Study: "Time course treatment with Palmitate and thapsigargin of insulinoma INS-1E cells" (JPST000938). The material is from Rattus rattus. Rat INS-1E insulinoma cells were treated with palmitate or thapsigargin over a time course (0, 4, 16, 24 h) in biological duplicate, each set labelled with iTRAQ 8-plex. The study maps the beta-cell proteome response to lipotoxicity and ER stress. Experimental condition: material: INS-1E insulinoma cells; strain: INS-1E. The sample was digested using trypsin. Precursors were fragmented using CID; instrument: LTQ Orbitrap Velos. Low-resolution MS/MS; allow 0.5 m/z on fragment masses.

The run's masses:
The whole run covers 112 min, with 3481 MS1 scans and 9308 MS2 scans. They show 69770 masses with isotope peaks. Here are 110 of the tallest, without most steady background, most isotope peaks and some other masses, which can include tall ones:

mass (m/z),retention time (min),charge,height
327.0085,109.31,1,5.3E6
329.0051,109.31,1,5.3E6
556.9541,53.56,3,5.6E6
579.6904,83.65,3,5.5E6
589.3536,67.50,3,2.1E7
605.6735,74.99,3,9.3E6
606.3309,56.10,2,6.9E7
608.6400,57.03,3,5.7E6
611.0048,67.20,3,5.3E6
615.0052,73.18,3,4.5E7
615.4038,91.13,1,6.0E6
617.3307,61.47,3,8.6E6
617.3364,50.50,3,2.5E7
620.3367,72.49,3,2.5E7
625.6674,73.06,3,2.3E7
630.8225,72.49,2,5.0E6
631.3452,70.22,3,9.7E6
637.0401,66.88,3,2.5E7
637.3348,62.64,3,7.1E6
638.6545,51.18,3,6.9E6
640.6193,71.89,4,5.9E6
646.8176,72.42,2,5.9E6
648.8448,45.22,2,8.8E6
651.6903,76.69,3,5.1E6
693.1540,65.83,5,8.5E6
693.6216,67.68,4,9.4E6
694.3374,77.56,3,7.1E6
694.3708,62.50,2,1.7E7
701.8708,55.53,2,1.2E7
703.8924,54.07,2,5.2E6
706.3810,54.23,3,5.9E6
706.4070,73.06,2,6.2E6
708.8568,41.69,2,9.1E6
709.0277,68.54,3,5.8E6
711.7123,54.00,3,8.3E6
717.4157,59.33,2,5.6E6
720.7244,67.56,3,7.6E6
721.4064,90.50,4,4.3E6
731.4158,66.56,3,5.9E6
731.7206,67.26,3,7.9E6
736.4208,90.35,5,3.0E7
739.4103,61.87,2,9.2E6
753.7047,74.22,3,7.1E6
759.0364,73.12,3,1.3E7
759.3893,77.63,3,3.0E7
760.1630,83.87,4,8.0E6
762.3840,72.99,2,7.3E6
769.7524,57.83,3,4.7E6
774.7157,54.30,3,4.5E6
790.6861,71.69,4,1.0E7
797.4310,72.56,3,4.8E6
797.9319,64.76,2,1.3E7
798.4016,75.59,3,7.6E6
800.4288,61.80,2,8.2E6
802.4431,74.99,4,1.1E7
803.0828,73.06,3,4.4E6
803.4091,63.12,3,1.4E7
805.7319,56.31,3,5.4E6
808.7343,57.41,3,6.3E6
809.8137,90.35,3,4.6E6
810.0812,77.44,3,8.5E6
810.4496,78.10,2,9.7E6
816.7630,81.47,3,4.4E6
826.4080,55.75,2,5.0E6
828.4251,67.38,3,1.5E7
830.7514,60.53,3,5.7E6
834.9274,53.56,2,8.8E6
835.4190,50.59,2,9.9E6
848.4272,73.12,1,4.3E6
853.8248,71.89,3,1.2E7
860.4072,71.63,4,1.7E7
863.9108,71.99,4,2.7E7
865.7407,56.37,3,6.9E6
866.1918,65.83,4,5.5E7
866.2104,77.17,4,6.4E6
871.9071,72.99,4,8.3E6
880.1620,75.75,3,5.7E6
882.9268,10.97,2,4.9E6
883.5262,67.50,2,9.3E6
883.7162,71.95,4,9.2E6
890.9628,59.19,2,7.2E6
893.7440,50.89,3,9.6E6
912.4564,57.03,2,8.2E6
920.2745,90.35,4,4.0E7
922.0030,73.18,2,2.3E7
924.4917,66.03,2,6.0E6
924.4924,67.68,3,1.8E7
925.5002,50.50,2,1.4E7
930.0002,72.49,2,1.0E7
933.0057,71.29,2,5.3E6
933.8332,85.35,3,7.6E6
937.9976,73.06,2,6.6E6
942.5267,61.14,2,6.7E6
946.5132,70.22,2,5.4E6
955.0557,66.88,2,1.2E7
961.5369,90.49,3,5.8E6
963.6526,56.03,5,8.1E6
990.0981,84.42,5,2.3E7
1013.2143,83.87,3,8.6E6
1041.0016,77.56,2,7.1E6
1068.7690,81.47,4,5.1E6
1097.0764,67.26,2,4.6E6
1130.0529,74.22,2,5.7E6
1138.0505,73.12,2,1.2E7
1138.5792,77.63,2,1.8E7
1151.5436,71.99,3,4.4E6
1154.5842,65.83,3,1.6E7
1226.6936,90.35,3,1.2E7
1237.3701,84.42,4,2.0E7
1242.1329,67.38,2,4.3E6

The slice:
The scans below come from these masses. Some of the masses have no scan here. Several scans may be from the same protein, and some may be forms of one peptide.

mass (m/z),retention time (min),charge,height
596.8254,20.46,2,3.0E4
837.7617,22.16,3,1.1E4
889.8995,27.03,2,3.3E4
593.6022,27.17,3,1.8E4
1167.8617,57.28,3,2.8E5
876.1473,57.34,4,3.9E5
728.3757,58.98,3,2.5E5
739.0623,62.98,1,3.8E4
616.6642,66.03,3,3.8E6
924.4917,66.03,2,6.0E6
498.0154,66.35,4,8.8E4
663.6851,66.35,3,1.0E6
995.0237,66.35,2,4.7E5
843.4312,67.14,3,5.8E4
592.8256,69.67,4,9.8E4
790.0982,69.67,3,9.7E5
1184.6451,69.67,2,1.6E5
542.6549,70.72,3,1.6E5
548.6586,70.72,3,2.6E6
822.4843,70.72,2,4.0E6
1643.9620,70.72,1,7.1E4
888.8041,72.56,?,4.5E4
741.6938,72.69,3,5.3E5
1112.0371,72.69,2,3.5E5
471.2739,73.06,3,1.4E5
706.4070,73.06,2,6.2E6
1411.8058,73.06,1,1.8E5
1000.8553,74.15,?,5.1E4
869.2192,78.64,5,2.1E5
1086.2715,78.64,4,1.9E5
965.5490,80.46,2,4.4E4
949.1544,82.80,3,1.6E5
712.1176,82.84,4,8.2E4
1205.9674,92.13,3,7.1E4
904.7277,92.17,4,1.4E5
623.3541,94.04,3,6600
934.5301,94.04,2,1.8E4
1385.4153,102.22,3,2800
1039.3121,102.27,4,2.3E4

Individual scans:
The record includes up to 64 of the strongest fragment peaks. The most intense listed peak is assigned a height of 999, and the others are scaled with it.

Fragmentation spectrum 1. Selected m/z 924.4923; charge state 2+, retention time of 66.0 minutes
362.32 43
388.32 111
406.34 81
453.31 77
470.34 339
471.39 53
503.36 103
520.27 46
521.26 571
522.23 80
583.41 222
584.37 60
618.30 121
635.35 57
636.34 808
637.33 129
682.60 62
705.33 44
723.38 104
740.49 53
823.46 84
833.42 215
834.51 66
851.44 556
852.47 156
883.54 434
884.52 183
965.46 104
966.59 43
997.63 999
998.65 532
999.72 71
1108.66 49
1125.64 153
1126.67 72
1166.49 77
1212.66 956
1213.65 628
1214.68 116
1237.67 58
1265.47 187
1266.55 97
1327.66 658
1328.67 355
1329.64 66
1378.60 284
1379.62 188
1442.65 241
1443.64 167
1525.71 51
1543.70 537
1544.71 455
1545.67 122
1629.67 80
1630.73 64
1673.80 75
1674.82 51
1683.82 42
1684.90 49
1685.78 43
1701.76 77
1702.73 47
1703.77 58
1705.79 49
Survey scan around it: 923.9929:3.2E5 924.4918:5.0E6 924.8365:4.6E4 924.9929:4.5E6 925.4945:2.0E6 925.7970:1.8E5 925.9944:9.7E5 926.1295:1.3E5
Explained peaks:
470.34,y4
583.41,y5
682.60,y6
997.63,y8
1125.64,y9
1212.66,y10
1327.66,y11
1442.65,y12
406.34,b1
521.26,b2
636.34,b3
723.38,b4
851.44,b5
1166.49,b7
1265.47,b8
1378.60,b9
1673.80,b12
453.31,y4-NH3
883.54,y7-NH3
1108.66,y9-NH3
503.36,b2-H2O
618.30,b3-H2O
705.33,b4-H2O
833.42,b5-H2O
823.46,a5
1237.67,a8
471.39,y4 isotope
522.23,b2 isotope
584.37,y5 isotope
637.33,b3 isotope
852.47,b5 isotope
884.52,y7-NH3 isotope
998.65,y8 isotope
1126.67,y9 isotope
1213.65,y10 isotope
1266.55,b8 isotope
1328.67,y11 isotope
1379.62,b9 isotope
1443.64,y12 isotope
1674.82,b12 isotope
Candidate peptides:
  (itraq8)-TDDSQPW(diox)VLPVVR - good
Protein: Aspartate aminotransferase, cytoplasmic (Got1, P13221, Rattus norvegicus)

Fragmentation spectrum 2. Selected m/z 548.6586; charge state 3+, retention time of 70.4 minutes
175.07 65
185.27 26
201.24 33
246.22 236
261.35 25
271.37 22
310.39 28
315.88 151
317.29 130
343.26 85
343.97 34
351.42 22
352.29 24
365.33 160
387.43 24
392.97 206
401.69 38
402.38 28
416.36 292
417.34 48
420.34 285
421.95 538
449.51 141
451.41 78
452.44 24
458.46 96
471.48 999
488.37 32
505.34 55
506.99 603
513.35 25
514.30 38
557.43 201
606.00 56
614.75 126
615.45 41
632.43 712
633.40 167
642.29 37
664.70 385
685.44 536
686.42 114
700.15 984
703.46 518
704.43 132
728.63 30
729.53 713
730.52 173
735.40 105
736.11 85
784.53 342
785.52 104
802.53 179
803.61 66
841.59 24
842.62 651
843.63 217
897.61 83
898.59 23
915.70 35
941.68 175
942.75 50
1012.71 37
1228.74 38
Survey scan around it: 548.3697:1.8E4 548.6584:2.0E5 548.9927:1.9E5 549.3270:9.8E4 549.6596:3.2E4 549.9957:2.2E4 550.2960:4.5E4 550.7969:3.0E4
Explained peaks:
175.07,y1
246.22,y2
317.29,y3
416.36,y4
632.43,y6
703.46,y7
352.29,y7²⁺
802.53,y8
401.69,y8²⁺
915.70,y9
458.46,y9²⁺
420.34,b1
315.88,b3²⁺
729.53,b4
365.33,b4²⁺
842.62,b5
421.95,b5²⁺
941.68,b6
471.48,b6²⁺
1012.71,b7
506.99,b7²⁺
557.43,b8²⁺
1228.74,b9
614.75,b9²⁺
664.70,b10²⁺
700.15,b11²⁺
735.40,b12²⁺
513.35,y5-H2O
514.30,y5-NH3
343.26,y7-H2O²⁺
392.97,y8-H2O²⁺
897.61,y9-H2O
449.51,y9-H2O²⁺
606.00,b9-H2O²⁺
505.34,a2
417.34,y4 isotope
633.40,y6 isotope
704.43,y7 isotope
730.52,b4 isotope
803.61,y8 isotope
843.63,b5 isotope
942.75,b6 isotope
Candidate peptides:
  (itraq8)-DIPVLVATDVAAR - firm
Protein: ATP-dependent RNA helicase DDX42 (Ddx42, A0A8I5ZLP6, Rattus norvegicus)

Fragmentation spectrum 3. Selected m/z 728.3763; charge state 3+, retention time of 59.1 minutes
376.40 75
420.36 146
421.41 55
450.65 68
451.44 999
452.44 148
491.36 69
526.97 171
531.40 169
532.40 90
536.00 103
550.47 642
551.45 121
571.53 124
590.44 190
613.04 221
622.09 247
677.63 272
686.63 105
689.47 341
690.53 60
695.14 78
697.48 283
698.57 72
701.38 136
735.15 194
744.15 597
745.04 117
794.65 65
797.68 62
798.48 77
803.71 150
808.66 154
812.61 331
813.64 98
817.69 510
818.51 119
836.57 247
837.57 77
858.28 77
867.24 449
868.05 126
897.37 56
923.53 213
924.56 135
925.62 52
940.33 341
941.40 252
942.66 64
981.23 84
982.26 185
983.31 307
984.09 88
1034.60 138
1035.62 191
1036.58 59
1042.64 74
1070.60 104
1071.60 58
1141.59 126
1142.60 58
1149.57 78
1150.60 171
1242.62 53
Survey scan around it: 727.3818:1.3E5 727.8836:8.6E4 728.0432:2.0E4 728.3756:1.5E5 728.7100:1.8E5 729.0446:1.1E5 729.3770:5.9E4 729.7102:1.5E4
Explained peaks:
451.44,y1
550.47,y2
697.48,y3
812.61,y4
1042.64,y6
797.68,y11²⁺
376.40,b1
491.36,b2
590.44,b3
689.47,b4
836.57,b5
923.53,b6
1070.60,b7
536.00,b7²⁺
1141.59,b8
571.53,b8²⁺
1242.62,b9
686.63,b10²⁺
744.15,b11²⁺
817.69,b12²⁺
867.24,b13²⁺
794.65,y4-H2O
526.97,b7-H2O²⁺
613.04,b9-H2O²⁺
677.63,b10-H2O²⁺
735.15,b11-H2O²⁺
622.09,b9²⁺ or y8-H2O²⁺
452.44,y1 isotope
551.45,y2 isotope
690.53,b4 isotope
698.57,y3 isotope
813.64,y4 isotope
837.57,b5 isotope
1071.60,b7 isotope
1142.60,b8 isotope
Candidate peptides:
  (itraq8)-ADVVM(ox)SM(ox)ATEDFVK(itraq8) - firm
Protein: Hydroxysteroid dehydrogenase-like protein 2 (Hsdl2, Q4V8F9, Rattus norvegicus)

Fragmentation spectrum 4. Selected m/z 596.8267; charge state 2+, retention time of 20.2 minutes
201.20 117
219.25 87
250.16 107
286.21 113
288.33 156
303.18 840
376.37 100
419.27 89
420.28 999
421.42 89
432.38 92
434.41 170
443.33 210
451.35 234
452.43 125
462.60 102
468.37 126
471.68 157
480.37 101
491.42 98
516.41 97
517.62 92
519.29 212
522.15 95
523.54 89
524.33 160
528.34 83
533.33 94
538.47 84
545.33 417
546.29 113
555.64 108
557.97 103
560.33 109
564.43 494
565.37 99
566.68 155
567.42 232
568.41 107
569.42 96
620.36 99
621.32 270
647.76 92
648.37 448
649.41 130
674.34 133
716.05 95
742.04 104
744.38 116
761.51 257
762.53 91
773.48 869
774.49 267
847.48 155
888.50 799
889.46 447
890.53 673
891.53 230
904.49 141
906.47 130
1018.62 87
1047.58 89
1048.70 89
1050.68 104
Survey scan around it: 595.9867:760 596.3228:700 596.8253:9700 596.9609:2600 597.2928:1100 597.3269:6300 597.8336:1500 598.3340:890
Explained peaks:
303.18,y2
432.38,y3
545.33,y4
674.34,y5
773.48,y6
420.28,b1
519.29,b2
648.37,b3
761.51,b4
890.53,b5
1018.62,b6
286.21,y2-NH3
528.34,y4-NH3
491.42,a2
620.36,a3
421.42,b1 isotope
546.29,y4 isotope
649.41,b3 isotope
762.53,b4 isotope
774.49,y6 isotope
891.53,b5 isotope
Candidate peptides:
  (itraq8)-DVELEQR - firm
Protein: DOP1 leucine zipper like protein A (Dop1a, D4A0Y2, Rattus norvegicus)

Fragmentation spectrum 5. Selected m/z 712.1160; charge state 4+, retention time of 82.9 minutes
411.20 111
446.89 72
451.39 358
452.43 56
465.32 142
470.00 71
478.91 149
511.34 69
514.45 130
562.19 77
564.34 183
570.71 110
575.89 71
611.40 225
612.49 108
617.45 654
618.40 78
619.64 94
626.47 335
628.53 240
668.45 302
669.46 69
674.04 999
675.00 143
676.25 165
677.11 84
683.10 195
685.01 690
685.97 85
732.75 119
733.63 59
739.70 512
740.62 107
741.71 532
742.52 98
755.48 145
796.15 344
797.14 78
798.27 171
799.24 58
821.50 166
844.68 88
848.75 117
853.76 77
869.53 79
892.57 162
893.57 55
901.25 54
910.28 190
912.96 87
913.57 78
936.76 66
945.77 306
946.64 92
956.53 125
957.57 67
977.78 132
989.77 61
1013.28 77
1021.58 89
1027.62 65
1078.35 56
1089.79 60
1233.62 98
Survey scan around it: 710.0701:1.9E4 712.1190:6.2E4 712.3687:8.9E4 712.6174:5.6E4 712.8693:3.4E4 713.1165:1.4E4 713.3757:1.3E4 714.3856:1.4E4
Explained peaks:
451.39,y1
611.40,y2
668.45,y3
755.48,y4
869.53,y5
956.53,y6
478.91,y6²⁺
1027.62,y7
514.45,y7²⁺
628.53,y9²⁺
685.01,y10²⁺
741.71,y11²⁺
798.27,y12²⁺
848.75,y13²⁺
912.96,y14²⁺
977.78,y15²⁺
1013.28,y16²⁺
465.32,b1
564.34,b2
821.50,b4
892.57,b5
1021.58,b6
626.47,b8²⁺
683.10,b9²⁺
739.70,b10²⁺
796.15,b11²⁺
910.28,b13²⁺
945.77,b14²⁺
1089.79,b17²⁺
1233.62,b8-H2O
844.68,b12-H2O²⁺
452.43,y1 isotope
612.49,y2 isotope
669.46,y3 isotope
893.57,b5 isotope
957.57,y6 isotope
Candidate peptides:
  (itraq8)-C(cam)VQEAEETLLIDIASNSGC(cam)K(itraq8) - firm
Protein: Inositol polyphosphate 5-phosphatase OCRL (Ocrl, D3ZGS3, Rattus norvegicus)

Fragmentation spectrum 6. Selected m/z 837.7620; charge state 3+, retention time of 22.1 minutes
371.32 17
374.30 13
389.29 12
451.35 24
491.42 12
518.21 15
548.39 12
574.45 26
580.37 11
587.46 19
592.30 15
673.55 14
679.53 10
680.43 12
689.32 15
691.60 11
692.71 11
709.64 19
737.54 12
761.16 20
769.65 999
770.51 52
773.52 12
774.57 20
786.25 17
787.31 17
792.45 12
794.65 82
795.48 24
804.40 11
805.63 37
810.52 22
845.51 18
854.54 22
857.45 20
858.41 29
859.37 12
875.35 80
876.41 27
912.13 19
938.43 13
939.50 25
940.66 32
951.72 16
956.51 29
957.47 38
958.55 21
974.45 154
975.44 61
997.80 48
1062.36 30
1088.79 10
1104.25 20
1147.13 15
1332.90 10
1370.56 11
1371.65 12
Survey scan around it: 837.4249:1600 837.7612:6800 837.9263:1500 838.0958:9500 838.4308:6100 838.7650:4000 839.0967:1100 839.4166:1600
Explained peaks:
451.35,y1
769.65,y8²⁺
854.54,y10²⁺
940.66,y12²⁺
997.80,y13²⁺
1062.36,y14²⁺
794.65,y17³⁺
875.35,b9
974.45,b10
858.41,b9-NH3
956.51,b10-H2O
859.37,b9-NH3 isotope
876.41,b9 isotope
975.44,b10 isotope
Candidate peptides:
  (ac)-SSTAENGDAVPGK(itraq8)QNEEK(itraq8) - firm
Protein: Phosphatidylinositol 4-phosphate 5-kinase type-1 beta (Pip5k1b, Q5CZZ9, Rattus norvegicus)

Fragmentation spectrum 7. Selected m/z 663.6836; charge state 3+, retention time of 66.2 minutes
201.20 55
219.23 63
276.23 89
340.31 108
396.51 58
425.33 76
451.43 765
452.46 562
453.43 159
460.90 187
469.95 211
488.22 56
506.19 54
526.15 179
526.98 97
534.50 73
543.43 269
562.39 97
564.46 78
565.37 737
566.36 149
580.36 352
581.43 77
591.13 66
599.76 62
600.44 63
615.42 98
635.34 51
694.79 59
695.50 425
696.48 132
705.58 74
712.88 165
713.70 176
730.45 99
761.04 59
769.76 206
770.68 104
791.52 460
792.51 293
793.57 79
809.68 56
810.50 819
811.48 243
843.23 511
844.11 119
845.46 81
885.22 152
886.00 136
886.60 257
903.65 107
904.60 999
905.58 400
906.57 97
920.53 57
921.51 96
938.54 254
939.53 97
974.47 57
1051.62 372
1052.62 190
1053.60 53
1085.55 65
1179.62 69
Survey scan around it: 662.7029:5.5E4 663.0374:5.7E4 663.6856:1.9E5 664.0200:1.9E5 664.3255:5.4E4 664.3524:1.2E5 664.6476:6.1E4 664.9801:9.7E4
Explained peaks:
451.43,y1
580.36,y2
695.50,y3
810.50,y4
938.54,y5
469.95,y5²⁺
1085.55,y6
543.43,y6²⁺
599.76,y7²⁺
712.88,y9²⁺
565.37,b2
791.52,b4
904.60,b5
1051.62,b6
1179.62,b7
705.58,b9²⁺
562.39,y2-H2O
920.53,y5-H2O
921.51,y5-NH3
460.90,y5-H2O²⁺
534.50,y6-H2O²⁺
886.60,b5-H2O
769.76,y10²⁺ or b10²⁺
566.36,b2 isotope
696.48,y3 isotope
811.48,y4 isotope
905.58,b5 isotope
939.53,y5 isotope
1052.62,b6 isotope
Candidate peptides:
  (itraq8)-M(ox)LPELFQDDEK(itraq8) - firm
Protein: Unconventional myosin-Va (Myo5a, A0A8I5ZJ51, Rattus norvegicus)

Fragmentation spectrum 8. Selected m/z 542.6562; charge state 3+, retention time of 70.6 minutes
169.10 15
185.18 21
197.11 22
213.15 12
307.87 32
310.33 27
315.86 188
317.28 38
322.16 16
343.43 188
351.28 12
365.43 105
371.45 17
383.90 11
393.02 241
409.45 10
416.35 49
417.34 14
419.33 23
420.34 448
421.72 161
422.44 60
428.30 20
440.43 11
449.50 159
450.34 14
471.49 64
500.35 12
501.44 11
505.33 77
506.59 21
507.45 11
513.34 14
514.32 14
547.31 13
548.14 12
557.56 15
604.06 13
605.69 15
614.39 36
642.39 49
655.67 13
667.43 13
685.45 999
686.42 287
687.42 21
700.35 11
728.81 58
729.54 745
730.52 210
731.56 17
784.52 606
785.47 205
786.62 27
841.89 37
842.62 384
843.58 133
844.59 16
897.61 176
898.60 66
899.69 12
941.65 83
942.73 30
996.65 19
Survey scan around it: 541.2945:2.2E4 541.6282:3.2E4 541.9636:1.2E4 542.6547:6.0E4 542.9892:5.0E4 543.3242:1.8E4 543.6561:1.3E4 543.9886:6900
Compared with scan 2, the neutral mass is about 18.01 Da lighter. Recurring here: scan 2's b3²⁺, b4, b4²⁺, b5, b6, b6²⁺, y3 and y4. Shifted by that mass, divided by the ion's charge: scan 2's y6 to 614.39, y7 to 685.45, y7²⁺ to 343.43, y8 to 784.52, y8²⁺ to 393.02.
Explained peaks:
317.28,y3
416.35,y4
614.39,y6
307.87,y6²⁺
685.45,y7
343.43,y7²⁺
784.52,y8
393.02,y8²⁺
897.61,y9
449.50,y9²⁺
996.65,y10
420.34,b1
315.86,b3²⁺
729.54,b4
365.43,b4²⁺
842.62,b5
941.65,b6
471.49,b6²⁺
505.33,a2
417.34,y4 isotope
686.42,y7 isotope
730.52,b4 isotope
785.47,y8 isotope
843.58,b5 isotope
898.60,y9 isotope
942.73,b6 isotope
Candidate peptides:
  (itraq8)-DIPVLVAT(-h2o)DVAAR - tentative
  (itraq8)-DIPVLVATD(-h2o)VAAR - speculative
The doubt is over which residue is modified.
Protein: ATP-dependent RNA helicase DDX42 (Ddx42, A0A8I5ZLP6, Rattus norvegicus)

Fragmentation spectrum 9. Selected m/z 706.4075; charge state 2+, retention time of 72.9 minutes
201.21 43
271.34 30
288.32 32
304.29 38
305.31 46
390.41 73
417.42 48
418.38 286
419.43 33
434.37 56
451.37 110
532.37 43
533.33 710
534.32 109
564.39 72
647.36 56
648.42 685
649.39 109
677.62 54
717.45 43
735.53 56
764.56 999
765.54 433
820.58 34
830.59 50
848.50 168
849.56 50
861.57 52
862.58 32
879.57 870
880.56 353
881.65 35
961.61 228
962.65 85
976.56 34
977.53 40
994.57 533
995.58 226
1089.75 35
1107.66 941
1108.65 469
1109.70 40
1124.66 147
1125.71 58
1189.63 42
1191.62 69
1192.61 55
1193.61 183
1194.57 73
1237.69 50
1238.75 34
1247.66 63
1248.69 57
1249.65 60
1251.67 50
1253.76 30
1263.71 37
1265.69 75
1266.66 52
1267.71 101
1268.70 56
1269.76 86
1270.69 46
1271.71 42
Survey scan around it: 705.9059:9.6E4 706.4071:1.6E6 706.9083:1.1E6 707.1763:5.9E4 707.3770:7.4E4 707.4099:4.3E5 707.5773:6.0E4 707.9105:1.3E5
Explained peaks:
288.32,y2
451.37,y3
564.39,y4
677.62,y5
764.56,y6
879.57,y7
994.57,y8
418.38,b1
533.33,b2
648.42,b3
735.53,b4
848.50,b5
961.61,b6
1124.66,b7
1237.69,b8
434.37,y3-NH3
861.57,y7-H2O
976.56,y8-H2O
977.53,y8-NH3
717.45,b4-H2O
830.59,b5-H2O
390.41,a1
820.58,a5
419.43,b1 isotope
534.32,b2 isotope
649.39,b3 isotope
765.54,y6 isotope
849.56,b5 isotope
880.56,y7 isotope
962.65,b6 isotope
995.58,y8 isotope
1125.71,b7 isotope
1238.75,b8 isotope
Candidate peptides:
  (itraq8)-LDDSLLYLR - firm
Protein: Large ribosomal subunit protein bL19m (Mrpl19, A6IAH2, Rattus norvegicus)

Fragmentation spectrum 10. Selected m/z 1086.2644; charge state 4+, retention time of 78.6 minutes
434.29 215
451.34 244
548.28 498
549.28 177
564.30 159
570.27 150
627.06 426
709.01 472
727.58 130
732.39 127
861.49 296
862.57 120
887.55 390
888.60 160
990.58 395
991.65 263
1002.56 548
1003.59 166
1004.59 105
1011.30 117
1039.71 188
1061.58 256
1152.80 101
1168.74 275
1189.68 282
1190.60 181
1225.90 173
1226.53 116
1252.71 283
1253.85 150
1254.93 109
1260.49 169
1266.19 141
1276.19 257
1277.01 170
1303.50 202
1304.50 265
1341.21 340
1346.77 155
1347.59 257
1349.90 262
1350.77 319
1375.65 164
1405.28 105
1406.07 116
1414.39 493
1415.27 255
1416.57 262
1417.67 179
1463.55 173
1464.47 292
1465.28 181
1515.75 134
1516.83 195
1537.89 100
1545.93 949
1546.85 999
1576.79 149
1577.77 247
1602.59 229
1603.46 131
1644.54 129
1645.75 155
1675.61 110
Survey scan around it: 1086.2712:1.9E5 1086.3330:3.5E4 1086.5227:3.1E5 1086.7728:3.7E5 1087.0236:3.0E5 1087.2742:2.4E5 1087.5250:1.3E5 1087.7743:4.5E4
Explained peaks:
451.34,y1
564.30,y2
727.58,y3
887.55,y4
1002.56,y5
1252.71,y7
627.06,y7²⁺
1225.90,y17²⁺
1276.19,y18²⁺
1349.90,y19²⁺
1414.39,y20²⁺
434.29,b1
548.28,b2
732.39,b4
861.49,b5
990.58,b6
1061.58,b7
1189.68,b8
709.01,b10²⁺
1515.75,b11
1545.93,b24²⁺
1602.59,b25²⁺
1405.28,y20-H2O²⁺
549.28,b2 isotope
862.57,b5 isotope
888.60,y4 isotope
991.65,b6 isotope
1003.59,y5 isotope
1190.60,b8 isotope
1253.85,y7 isotope
Candidate peptides:
  (itraq8)-ENPSEEAQNLVEFTDEEGYGRYLDLHDC(cam)YLK(itraq8) - good
Protein: Splicing factor 3a, subunit 3 (Sf3a3, Q4KLI7, Rattus norvegicus)

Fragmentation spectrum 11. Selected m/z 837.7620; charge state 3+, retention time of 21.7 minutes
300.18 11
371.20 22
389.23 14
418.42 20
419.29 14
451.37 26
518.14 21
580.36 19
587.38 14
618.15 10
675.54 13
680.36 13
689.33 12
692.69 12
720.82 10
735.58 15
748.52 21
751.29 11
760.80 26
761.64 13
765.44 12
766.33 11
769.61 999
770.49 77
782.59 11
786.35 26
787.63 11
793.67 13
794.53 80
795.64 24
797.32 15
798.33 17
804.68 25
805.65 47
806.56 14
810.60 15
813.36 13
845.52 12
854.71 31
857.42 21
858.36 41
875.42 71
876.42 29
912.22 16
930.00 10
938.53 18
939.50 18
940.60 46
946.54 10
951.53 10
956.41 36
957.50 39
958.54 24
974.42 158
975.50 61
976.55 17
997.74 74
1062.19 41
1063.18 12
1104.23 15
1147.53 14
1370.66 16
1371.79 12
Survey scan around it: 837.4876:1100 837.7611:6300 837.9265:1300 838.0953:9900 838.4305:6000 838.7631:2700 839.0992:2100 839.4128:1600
The same precursor as scan 6 and at about the same time. The peaks in common include that scan's b10, y1, y8²⁺, y10²⁺, y12²⁺, y13²⁺, y14²⁺ and y17³⁺.
Explained peaks:
451.37,y1
769.61,y8²⁺
854.71,y10²⁺
940.60,y12²⁺
997.74,y13²⁺
1062.19,y14²⁺
794.53,y17³⁺
518.14,b5
875.42,b9
974.42,b10
371.20,b4-H2O
786.35,b8-H2O
857.42,b9-H2O
858.36,b9-NH3
956.41,b10-H2O
876.42,b9 isotope
975.50,b10 isotope
Candidate peptides:
  (ac)-SSTAENGDAVPGK(itraq8)QNEEK(itraq8) - firm
Protein: Phosphatidylinositol 4-phosphate 5-kinase type-1 beta (Pip5k1b, Q5CZZ9, Rattus norvegicus)

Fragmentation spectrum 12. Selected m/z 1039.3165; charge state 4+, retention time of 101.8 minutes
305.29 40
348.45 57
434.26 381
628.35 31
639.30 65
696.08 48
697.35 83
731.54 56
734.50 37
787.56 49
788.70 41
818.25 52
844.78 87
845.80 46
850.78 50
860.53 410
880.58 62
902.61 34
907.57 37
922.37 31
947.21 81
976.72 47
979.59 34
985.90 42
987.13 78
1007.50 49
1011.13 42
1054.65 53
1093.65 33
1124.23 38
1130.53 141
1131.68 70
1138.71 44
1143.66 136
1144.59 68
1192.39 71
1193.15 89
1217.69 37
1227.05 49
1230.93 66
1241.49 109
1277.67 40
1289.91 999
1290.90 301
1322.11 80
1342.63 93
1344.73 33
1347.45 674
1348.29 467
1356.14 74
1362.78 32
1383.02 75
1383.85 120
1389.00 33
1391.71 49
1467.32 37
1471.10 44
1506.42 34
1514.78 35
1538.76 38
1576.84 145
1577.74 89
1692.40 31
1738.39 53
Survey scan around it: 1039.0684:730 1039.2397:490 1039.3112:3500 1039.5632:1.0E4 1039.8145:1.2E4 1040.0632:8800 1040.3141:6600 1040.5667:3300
Explained peaks:
1193.15,y19²⁺
1241.49,y20²⁺
1289.91,y21²⁺
860.53,y21³⁺
1347.45,y22²⁺
1383.02,y23²⁺
922.37,y23³⁺
434.26,b1
628.35,b3
1130.53,b7
1277.67,b8
1576.84,b11
1138.71,b18²⁺
697.35,a4
1131.68,b7 isotope
1577.74,b11 isotope
Candidate peptides:
  (itraq8)-EPPPEFEFIADPPSISAFDLDVVK(itraq8)LTAQFVAR - good
Protein: Splicing factor 3A subunit 1 (Sf3a1, D3ZQM0, Rattus norvegicus)

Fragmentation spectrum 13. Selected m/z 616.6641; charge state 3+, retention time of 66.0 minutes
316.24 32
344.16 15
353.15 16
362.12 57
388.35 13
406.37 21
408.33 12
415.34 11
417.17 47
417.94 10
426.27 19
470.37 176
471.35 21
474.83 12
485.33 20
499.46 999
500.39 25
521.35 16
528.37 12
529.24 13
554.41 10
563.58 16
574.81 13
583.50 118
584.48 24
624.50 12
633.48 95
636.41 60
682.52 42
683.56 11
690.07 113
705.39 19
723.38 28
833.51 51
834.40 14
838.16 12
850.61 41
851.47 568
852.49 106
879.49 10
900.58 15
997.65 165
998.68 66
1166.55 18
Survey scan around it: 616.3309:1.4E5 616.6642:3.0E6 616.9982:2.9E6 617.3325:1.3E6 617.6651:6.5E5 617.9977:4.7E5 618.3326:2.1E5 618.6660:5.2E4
The same neutral mass as scan 1, in a different charge state and at about the same time. The peaks in common include that scan's b3, b4, b5, b7, y4, y5, y6 and y8.
Explained peaks:
470.37,y4
583.50,y5
682.52,y6
900.58,y7
997.65,y8
499.46,y8²⁺
406.37,b1
636.41,b3
723.38,b4
851.47,b5
1166.55,b7
633.48,b8²⁺
690.07,b9²⁺
833.51,b5-H2O
471.35,y4 isotope
584.48,y5 isotope
683.56,y6 isotope
834.40,b5-H2O isotope
852.49,b5 isotope
998.68,y8 isotope
Candidate peptides:
  (itraq8)-TDDSQPW(diox)VLPVVR - good
Protein: Aspartate aminotransferase, cytoplasmic (Got1, P13221, Rattus norvegicus)

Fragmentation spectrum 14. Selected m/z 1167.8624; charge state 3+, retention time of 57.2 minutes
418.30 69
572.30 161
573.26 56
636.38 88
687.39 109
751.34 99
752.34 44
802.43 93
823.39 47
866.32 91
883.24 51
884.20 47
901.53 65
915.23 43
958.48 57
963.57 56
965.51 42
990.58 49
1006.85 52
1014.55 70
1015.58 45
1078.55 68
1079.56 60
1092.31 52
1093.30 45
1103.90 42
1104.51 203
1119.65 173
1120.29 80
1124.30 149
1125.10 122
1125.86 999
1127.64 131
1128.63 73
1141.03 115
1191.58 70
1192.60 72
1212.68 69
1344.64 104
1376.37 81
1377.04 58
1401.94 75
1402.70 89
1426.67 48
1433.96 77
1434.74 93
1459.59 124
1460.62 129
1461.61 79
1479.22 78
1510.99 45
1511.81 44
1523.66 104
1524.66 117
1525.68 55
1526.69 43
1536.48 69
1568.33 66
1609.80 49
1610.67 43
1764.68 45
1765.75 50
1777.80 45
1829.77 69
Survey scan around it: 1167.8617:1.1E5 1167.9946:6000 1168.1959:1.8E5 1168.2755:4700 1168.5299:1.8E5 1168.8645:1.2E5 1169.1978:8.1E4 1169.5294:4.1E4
Explained peaks:
636.38,y5
751.34,y6
866.32,y7
965.51,y8
1078.55,y9
1191.58,y10
1523.66,y13
915.23,y16²⁺
418.30,b1
1426.67,b10
1376.37,b22²⁺
1433.96,b23²⁺
572.30,y15-H2O³⁺ or y15-NH3³⁺
752.34,y6 isotope
1524.66,y13 isotope
Candidate peptides:
  (itraq8)-IMEEGM(diox)GQTISC(cam)PAHGC(cam)DILVDDNTVM(ox)R - speculative
  (itraq8)-IM(diox)EEGMGQTISC(cam)PAHGC(cam)DILVDDNTVM(ox)R - speculative
The doubt is over which residue is modified.
Protein: RBR-type E3 ubiquitin transferase (Arih1, A0A8I5ZSJ6, Rattus norvegicus), if the peptide is right

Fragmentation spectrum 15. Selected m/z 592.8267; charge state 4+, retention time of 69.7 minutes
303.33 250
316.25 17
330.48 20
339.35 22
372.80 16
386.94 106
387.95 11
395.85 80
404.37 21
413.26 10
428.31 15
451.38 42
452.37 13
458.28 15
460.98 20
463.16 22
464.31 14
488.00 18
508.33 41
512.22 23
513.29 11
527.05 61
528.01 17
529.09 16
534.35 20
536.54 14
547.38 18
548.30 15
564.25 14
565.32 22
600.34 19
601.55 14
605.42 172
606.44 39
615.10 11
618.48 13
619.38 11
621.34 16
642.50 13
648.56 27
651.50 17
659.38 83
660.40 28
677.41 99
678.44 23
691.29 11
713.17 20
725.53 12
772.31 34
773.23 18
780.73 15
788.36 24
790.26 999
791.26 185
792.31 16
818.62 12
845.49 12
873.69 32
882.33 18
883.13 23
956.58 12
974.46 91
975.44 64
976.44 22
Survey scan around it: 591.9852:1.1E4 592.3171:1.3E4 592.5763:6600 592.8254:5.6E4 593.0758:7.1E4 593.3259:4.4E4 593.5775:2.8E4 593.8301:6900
Explained peaks:
451.38,y1
508.33,y2
605.42,y3
303.33,y3²⁺
534.35,y7²⁺
648.56,y9²⁺
404.37,b1
677.41,b4
395.85,b5²⁺
974.46,b7
659.38,b4-H2O
790.26,y12²⁺ or b5
452.37,y1 isotope
606.44,y3 isotope
660.40,b4-H2O isotope
678.44,b4 isotope
975.44,b7 isotope
Candidate peptides:
  (itraq8)-VGDTIPSVEVFEGEPGK(itraq8) - firm
Protein: Peroxiredoxin-5, mitochondrial (Prdx5, Q9R063, Rattus norvegicus)

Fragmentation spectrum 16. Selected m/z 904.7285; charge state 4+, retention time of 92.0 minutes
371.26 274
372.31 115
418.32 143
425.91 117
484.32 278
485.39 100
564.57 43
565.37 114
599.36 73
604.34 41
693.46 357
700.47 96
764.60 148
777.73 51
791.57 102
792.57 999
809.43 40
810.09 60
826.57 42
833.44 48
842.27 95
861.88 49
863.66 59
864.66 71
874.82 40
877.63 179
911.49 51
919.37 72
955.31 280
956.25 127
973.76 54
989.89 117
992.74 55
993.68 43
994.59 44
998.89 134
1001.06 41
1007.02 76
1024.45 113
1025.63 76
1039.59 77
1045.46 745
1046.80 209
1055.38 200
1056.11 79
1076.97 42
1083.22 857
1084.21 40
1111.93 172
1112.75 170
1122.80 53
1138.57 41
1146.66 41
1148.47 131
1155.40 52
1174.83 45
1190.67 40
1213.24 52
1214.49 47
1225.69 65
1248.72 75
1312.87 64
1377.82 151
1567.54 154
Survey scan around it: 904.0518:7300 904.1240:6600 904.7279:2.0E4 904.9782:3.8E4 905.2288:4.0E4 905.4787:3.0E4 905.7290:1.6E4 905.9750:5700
Explained peaks:
371.26,y3
484.32,y4
599.36,y5
700.47,y6
863.66,y7
1190.67,y21²⁺
418.32,b1
425.91,b2²⁺
777.73,b8²⁺
842.27,b9²⁺
955.31,b11²⁺
998.89,b12²⁺
1055.38,b13²⁺
1111.93,b14²⁺
1155.40,b15²⁺
1312.87,b18²⁺
485.39,y4 isotope
Candidate peptides:
  (itraq8)-LK(itraq8)PEC(cam)STEELLSILSDAEEYTDLPVR - firm
Protein: Activating signal cointegrator 1 complex subunit 3 (Ascc3, F1LPQ2, Rattus norvegicus)

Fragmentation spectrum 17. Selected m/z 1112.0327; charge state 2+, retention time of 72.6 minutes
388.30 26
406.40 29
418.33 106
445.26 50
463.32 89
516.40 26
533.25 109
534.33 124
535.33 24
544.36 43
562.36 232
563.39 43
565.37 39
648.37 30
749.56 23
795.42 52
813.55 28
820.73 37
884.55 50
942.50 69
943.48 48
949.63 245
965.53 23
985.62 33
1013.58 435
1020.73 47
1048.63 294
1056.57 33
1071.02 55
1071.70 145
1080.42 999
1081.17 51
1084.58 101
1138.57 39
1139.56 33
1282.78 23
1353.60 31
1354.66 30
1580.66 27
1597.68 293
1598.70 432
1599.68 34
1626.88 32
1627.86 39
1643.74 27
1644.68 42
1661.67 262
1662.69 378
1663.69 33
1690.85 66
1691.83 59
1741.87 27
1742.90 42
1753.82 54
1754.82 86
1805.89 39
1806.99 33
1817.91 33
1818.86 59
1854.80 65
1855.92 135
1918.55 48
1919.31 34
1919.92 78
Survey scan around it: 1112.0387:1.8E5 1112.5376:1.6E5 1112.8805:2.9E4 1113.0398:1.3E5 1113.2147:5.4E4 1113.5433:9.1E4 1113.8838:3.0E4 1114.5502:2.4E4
Explained peaks:
418.33,y3
533.25,y4
648.37,y5
795.42,y6
942.50,y7
1661.67,y13
1817.91,y15
406.40,b1
463.32,b2
562.36,b3
1690.85,b12
1805.89,b13
1643.74,y13-H2O
1644.68,y13-NH3
1742.90,y14-H2O
445.26,b2-H2O
544.36,b3-H2O
534.33,a3
563.39,b3 isotope
943.48,y7 isotope
1691.83,b12 isotope
1806.99,b13 isotope
Candidate peptides:
  (itraq8)-TGVPFSQM(ox)IFFDDENR - firm
Protein: Magnesium-dependent phosphatase 1 (Mdp1, D4A4U3, Rattus norvegicus)

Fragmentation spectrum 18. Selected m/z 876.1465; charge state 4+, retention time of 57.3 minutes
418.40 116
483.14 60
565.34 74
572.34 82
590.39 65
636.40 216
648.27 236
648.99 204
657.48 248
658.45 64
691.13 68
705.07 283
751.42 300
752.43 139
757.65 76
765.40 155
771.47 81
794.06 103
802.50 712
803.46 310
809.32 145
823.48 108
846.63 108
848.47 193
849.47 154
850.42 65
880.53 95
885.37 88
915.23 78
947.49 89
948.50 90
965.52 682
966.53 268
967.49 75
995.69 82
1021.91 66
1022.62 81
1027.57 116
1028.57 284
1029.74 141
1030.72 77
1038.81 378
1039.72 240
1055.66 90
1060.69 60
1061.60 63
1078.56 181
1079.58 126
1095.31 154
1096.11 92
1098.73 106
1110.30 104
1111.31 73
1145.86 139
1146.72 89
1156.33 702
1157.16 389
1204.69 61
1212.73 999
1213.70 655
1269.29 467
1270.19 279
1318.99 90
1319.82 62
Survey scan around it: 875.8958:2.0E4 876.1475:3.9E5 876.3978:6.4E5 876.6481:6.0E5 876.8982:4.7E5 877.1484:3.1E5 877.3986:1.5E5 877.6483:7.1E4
Explained peaks:
636.40,y5
751.42,y6
965.52,y8
1078.56,y9
915.23,y16²⁺
1038.81,y18²⁺
1095.31,y19²⁺
1145.86,y20²⁺
418.40,b1
1027.57,b6
1098.73,b17²⁺
1156.33,b18²⁺
1212.73,b19²⁺
1269.29,b20²⁺
848.47,y7-H2O
947.49,y8-H2O
948.50,y8-NH3
1060.69,y9-H2O
1061.60,y9-NH3
752.43,y6 isotope
966.53,y8 isotope
1079.58,y9 isotope
Candidate peptides:
  (itraq8)-IMEEGM(diox)GQTISC(cam)PAHGC(cam)DILVDDNTVM(ox)R - tentative
  (itraq8)-IM(diox)EEGMGQTISC(cam)PAHGC(cam)DILVDDNTVM(ox)R - speculative
The doubt is over which residue is modified.
Protein: RBR-type E3 ubiquitin transferase (Arih1, A0A8I5ZSJ6, Rattus norvegicus)

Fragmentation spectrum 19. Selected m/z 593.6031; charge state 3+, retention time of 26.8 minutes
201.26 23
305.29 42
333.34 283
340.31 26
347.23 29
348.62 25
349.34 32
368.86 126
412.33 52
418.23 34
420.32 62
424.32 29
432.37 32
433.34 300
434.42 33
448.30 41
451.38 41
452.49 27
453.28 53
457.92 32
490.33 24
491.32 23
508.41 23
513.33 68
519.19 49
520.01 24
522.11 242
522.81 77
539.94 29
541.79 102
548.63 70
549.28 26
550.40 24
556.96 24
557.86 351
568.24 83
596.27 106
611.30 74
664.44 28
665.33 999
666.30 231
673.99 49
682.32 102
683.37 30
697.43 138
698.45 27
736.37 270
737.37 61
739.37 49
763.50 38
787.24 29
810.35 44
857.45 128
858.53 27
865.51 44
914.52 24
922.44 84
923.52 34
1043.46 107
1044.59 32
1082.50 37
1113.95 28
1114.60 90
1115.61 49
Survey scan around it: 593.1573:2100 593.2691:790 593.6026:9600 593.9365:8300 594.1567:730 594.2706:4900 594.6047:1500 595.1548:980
Explained peaks:
453.28,y3
568.24,y4
665.33,y5
333.34,y5²⁺
736.37,y6
368.86,y6²⁺
865.51,y7
922.44,y8
1082.50,y9
541.79,y9²⁺
673.99,y11²⁺
596.27,b2
697.43,b3
857.45,b4
914.52,b5
1043.46,b6
522.11,b6²⁺
1114.60,b7
557.86,b7²⁺
433.34,b1 or y7²⁺
666.30,y5 isotope
698.45,b3 isotope
737.37,y6 isotope
858.53,b4 isotope
923.52,y8 isotope
1044.59,b6 isotope
1115.61,b7 isotope
Candidate peptides:
  (itraq8)-QYTC(cam)GEAPDYDR - firm
Protein: Glutathione S-transferase Mu 5 (Gstm5, Q9Z1B2, Rattus norvegicus)

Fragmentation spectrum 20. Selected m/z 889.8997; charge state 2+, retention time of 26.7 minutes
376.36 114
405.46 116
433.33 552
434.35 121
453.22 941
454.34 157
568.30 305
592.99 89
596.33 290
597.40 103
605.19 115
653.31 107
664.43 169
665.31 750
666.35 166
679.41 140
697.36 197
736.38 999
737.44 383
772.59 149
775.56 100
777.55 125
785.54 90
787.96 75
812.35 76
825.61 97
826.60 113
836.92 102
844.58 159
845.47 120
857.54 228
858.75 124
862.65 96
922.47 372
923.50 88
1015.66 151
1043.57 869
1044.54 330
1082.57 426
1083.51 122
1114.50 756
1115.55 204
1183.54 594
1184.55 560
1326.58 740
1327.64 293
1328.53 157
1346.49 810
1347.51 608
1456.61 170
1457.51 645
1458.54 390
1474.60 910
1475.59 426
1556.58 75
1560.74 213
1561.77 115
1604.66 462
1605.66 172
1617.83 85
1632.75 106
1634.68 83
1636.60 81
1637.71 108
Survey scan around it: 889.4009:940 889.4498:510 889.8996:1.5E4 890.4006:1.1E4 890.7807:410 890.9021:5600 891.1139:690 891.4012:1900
Same neutral mass as scan 19, in a different charge state and at about the same time. Recurring here: scan 19's b6, b7, y3, y4, y5, y6, y8 and y9.
Explained peaks:
453.22,y3
568.30,y4
665.31,y5
736.38,y6
922.47,y8
1082.57,y9
1183.54,y10
1346.49,y11
433.33,b1
596.33,b2
697.36,b3
857.54,b4
1043.57,b6
1114.50,b7
1326.58,b9
1604.66,b11
679.41,b3-H2O
405.46,a1
434.35,b1 isotope
454.34,y3 isotope
597.40,b2 isotope
666.35,y5 isotope
737.44,y6 isotope
923.50,y8 isotope
1044.54,b6 isotope
1083.51,y9 isotope
1115.55,b7 isotope
1184.55,y10 isotope
1327.64,b9 isotope
1347.51,y11 isotope
1605.66,b11 isotope
Candidate peptides:
  (itraq8)-QYTC(cam)GEAPDYDR - firm
Protein: Glutathione S-transferase Mu 5 (Gstm5, Q9Z1B2, Rattus norvegicus)

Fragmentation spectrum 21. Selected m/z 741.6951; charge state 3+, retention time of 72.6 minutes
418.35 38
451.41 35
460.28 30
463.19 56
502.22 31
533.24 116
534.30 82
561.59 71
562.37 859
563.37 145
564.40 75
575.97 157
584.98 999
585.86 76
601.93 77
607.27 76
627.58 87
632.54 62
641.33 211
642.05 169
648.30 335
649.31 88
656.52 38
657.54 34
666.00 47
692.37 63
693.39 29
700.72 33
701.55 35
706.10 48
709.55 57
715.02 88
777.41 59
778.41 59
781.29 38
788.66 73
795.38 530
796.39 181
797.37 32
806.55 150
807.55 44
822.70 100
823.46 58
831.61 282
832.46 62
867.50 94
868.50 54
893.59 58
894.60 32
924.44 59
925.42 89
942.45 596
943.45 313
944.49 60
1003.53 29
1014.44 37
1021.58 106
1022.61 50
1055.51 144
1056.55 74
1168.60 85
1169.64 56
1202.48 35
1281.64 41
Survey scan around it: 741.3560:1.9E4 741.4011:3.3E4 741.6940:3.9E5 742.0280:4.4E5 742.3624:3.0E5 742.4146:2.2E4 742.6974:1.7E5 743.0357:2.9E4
Same neutral mass as scan 17, at another charge and at about the same time. The peaks in common include that scan's b3, y3, y4, y5, y6 and y7.
Explained peaks:
418.35,y3
533.24,y4
648.30,y5
795.38,y6
942.45,y7
1055.51,y8
1202.48,y9
601.93,y9²⁺
666.00,y10²⁺
709.55,y11²⁺
831.61,y13²⁺
562.37,b3
806.55,b5
893.59,b6
1021.58,b7
1168.60,b8
584.98,b8²⁺
1281.64,b9
715.02,b10²⁺
777.41,y6-H2O
924.44,y7-H2O
925.42,y7-NH3
1003.53,b7-H2O
575.97,b8-H2O²⁺
641.33,b9²⁺ or b4-H2O
563.37,b3 isotope
649.31,y5 isotope
796.39,y6 isotope
807.55,b5 isotope
943.45,y7 isotope
1022.61,b7 isotope
1056.55,y8 isotope
1169.64,b8 isotope
Candidate peptides:
  (itraq8)-TGVPFSQM(ox)IFFDDENR - firm
Protein: Magnesium-dependent phosphatase 1 (Mdp1, D4A4U3, Rattus norvegicus)

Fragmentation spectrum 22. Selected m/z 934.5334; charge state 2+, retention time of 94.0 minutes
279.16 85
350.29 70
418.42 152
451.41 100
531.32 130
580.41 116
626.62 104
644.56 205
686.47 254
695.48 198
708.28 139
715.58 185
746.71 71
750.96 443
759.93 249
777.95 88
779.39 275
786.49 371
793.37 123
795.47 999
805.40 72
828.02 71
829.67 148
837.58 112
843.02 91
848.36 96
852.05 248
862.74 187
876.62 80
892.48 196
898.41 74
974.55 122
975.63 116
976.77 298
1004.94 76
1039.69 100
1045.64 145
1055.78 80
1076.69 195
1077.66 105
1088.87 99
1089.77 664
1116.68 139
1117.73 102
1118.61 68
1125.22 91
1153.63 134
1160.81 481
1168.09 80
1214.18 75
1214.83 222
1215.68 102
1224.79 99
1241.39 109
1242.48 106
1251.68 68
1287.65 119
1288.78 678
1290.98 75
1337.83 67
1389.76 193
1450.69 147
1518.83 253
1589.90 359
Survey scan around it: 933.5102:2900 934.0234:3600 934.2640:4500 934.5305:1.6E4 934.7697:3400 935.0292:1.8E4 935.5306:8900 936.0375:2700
Explained peaks:
279.16,y2
350.29,y3
580.41,y5
708.28,y6
779.39,y7
892.48,y8
1039.69,y9
1153.63,y10
1224.79,y11
1337.83,y12
1450.69,y13
418.42,b1
531.32,b2
644.56,b3
715.58,b4
829.67,b5
976.77,b6
1089.77,b7
1160.81,b8
1288.78,b9
1389.76,b10
1518.83,b11
1589.90,b12
626.62,b3-H2O
Candidate peptides:
  (itraq8)-ILLANFLAQTEALM(ox) - good
Protein: Glucose-6-phosphate isomerase (Gpi, Q6P6V0, Rattus norvegicus)

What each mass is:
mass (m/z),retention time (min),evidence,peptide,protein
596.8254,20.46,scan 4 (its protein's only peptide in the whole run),(itraq8)-DVELEQR,Dop1a (rests on one peptide)
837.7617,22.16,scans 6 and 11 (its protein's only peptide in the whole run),(ac)-SSTAENGDAVPGK(itraq8)QNEEK(itraq8),Pip5k1b (rests on one peptide)
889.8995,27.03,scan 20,(itraq8)-QYTC(cam)GEAPDYDR,Gstm5
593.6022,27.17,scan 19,(itraq8)-QYTC(cam)GEAPDYDR,Gstm5
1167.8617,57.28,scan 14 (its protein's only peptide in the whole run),(itraq8)-IMEEGM(diox)GQTISC(cam)PAHGC(cam)DILVDDNTVM(ox)R (only a guess),"Arih1, if the peptide is right (rests on one peptide)"
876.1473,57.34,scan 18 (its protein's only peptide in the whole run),(itraq8)-IMEEGM(diox)GQTISC(cam)PAHGC(cam)DILVDDNTVM(ox)R (site uncertain),Arih1 (rests on one peptide)
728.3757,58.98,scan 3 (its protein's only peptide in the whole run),(itraq8)-ADVVM(ox)SM(ox)ATEDFVK(itraq8),Hsdl2 (rests on one peptide)
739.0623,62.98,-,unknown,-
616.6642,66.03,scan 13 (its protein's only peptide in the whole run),(itraq8)-TDDSQPW(diox)VLPVVR,Got1 (rests on one peptide)
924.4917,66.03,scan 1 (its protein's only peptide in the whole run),(itraq8)-TDDSQPW(diox)VLPVVR,Got1 (rests on one peptide)
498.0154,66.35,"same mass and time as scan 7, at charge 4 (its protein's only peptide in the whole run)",(itraq8)-M(ox)LPELFQDDEK(itraq8),Myo5a (rests on one peptide)
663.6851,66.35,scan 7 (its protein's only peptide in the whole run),(itraq8)-M(ox)LPELFQDDEK(itraq8),Myo5a (rests on one peptide)
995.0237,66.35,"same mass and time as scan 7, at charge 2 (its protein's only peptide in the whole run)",(itraq8)-M(ox)LPELFQDDEK(itraq8),Myo5a (rests on one peptide)
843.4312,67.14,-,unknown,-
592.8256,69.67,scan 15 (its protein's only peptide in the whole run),(itraq8)-VGDTIPSVEVFEGEPGK(itraq8),Prdx5 (rests on one peptide)
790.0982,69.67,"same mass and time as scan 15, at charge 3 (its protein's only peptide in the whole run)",(itraq8)-VGDTIPSVEVFEGEPGK(itraq8),Prdx5 (rests on one peptide)
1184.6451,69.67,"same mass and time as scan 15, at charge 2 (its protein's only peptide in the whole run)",(itraq8)-VGDTIPSVEVFEGEPGK(itraq8),Prdx5 (rests on one peptide)
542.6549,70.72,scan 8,(itraq8)-DIPVLVAT(-h2o)DVAAR (site uncertain),Ddx42
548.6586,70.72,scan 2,(itraq8)-DIPVLVATDVAAR,Ddx42
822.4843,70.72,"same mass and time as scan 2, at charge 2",(itraq8)-DIPVLVATDVAAR,Ddx42
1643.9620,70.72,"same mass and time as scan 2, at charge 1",(itraq8)-DIPVLVATDVAAR,Ddx42
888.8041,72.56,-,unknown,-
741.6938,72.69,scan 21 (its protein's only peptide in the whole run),(itraq8)-TGVPFSQM(ox)IFFDDENR,Mdp1 (rests on one peptide)
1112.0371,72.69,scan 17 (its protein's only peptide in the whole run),(itraq8)-TGVPFSQM(ox)IFFDDENR,Mdp1 (rests on one peptide)
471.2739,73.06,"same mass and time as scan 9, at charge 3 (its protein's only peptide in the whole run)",(itraq8)-LDDSLLYLR,Mrpl19 (rests on one peptide)
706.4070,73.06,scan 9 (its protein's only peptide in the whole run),(itraq8)-LDDSLLYLR,Mrpl19 (rests on one peptide)
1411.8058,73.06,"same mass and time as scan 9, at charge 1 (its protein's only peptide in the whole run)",(itraq8)-LDDSLLYLR,Mrpl19 (rests on one peptide)
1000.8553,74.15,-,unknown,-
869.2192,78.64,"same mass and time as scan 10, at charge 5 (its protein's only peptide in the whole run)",(itraq8)-ENPSEEAQNLVEFTDEEGYGRYLDLHDC(cam)YLK(itraq8),Sf3a3 (rests on one peptide)
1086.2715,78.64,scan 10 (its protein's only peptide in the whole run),(itraq8)-ENPSEEAQNLVEFTDEEGYGRYLDLHDC(cam)YLK(itraq8),Sf3a3 (rests on one peptide)
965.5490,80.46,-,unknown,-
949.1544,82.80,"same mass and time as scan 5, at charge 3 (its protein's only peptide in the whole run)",(itraq8)-C(cam)VQEAEETLLIDIASNSGC(cam)K(itraq8),Ocrl (rests on one peptide)
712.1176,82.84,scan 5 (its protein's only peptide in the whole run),(itraq8)-C(cam)VQEAEETLLIDIASNSGC(cam)K(itraq8),Ocrl (rests on one peptide)
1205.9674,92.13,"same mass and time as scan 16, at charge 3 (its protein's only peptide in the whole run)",(itraq8)-LK(itraq8)PEC(cam)STEELLSILSDAEEYTDLPVR,Ascc3 (rests on one peptide)
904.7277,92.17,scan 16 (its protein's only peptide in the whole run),(itraq8)-LK(itraq8)PEC(cam)STEELLSILSDAEEYTDLPVR,Ascc3 (rests on one peptide)
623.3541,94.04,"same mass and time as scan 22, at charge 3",(itraq8)-ILLANFLAQTEALM(ox),Gpi
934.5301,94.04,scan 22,(itraq8)-ILLANFLAQTEALM(ox),Gpi
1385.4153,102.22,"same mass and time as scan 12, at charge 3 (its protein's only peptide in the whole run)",(itraq8)-EPPPEFEFIADPPSISAFDLDVVK(itraq8)LTAQFVAR,Sf3a1 (rests on one peptide)
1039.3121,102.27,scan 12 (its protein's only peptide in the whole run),(itraq8)-EPPPEFEFIADPPSISAFDLDVVK(itraq8)LTAQFVAR,Sf3a1 (rests on one peptide)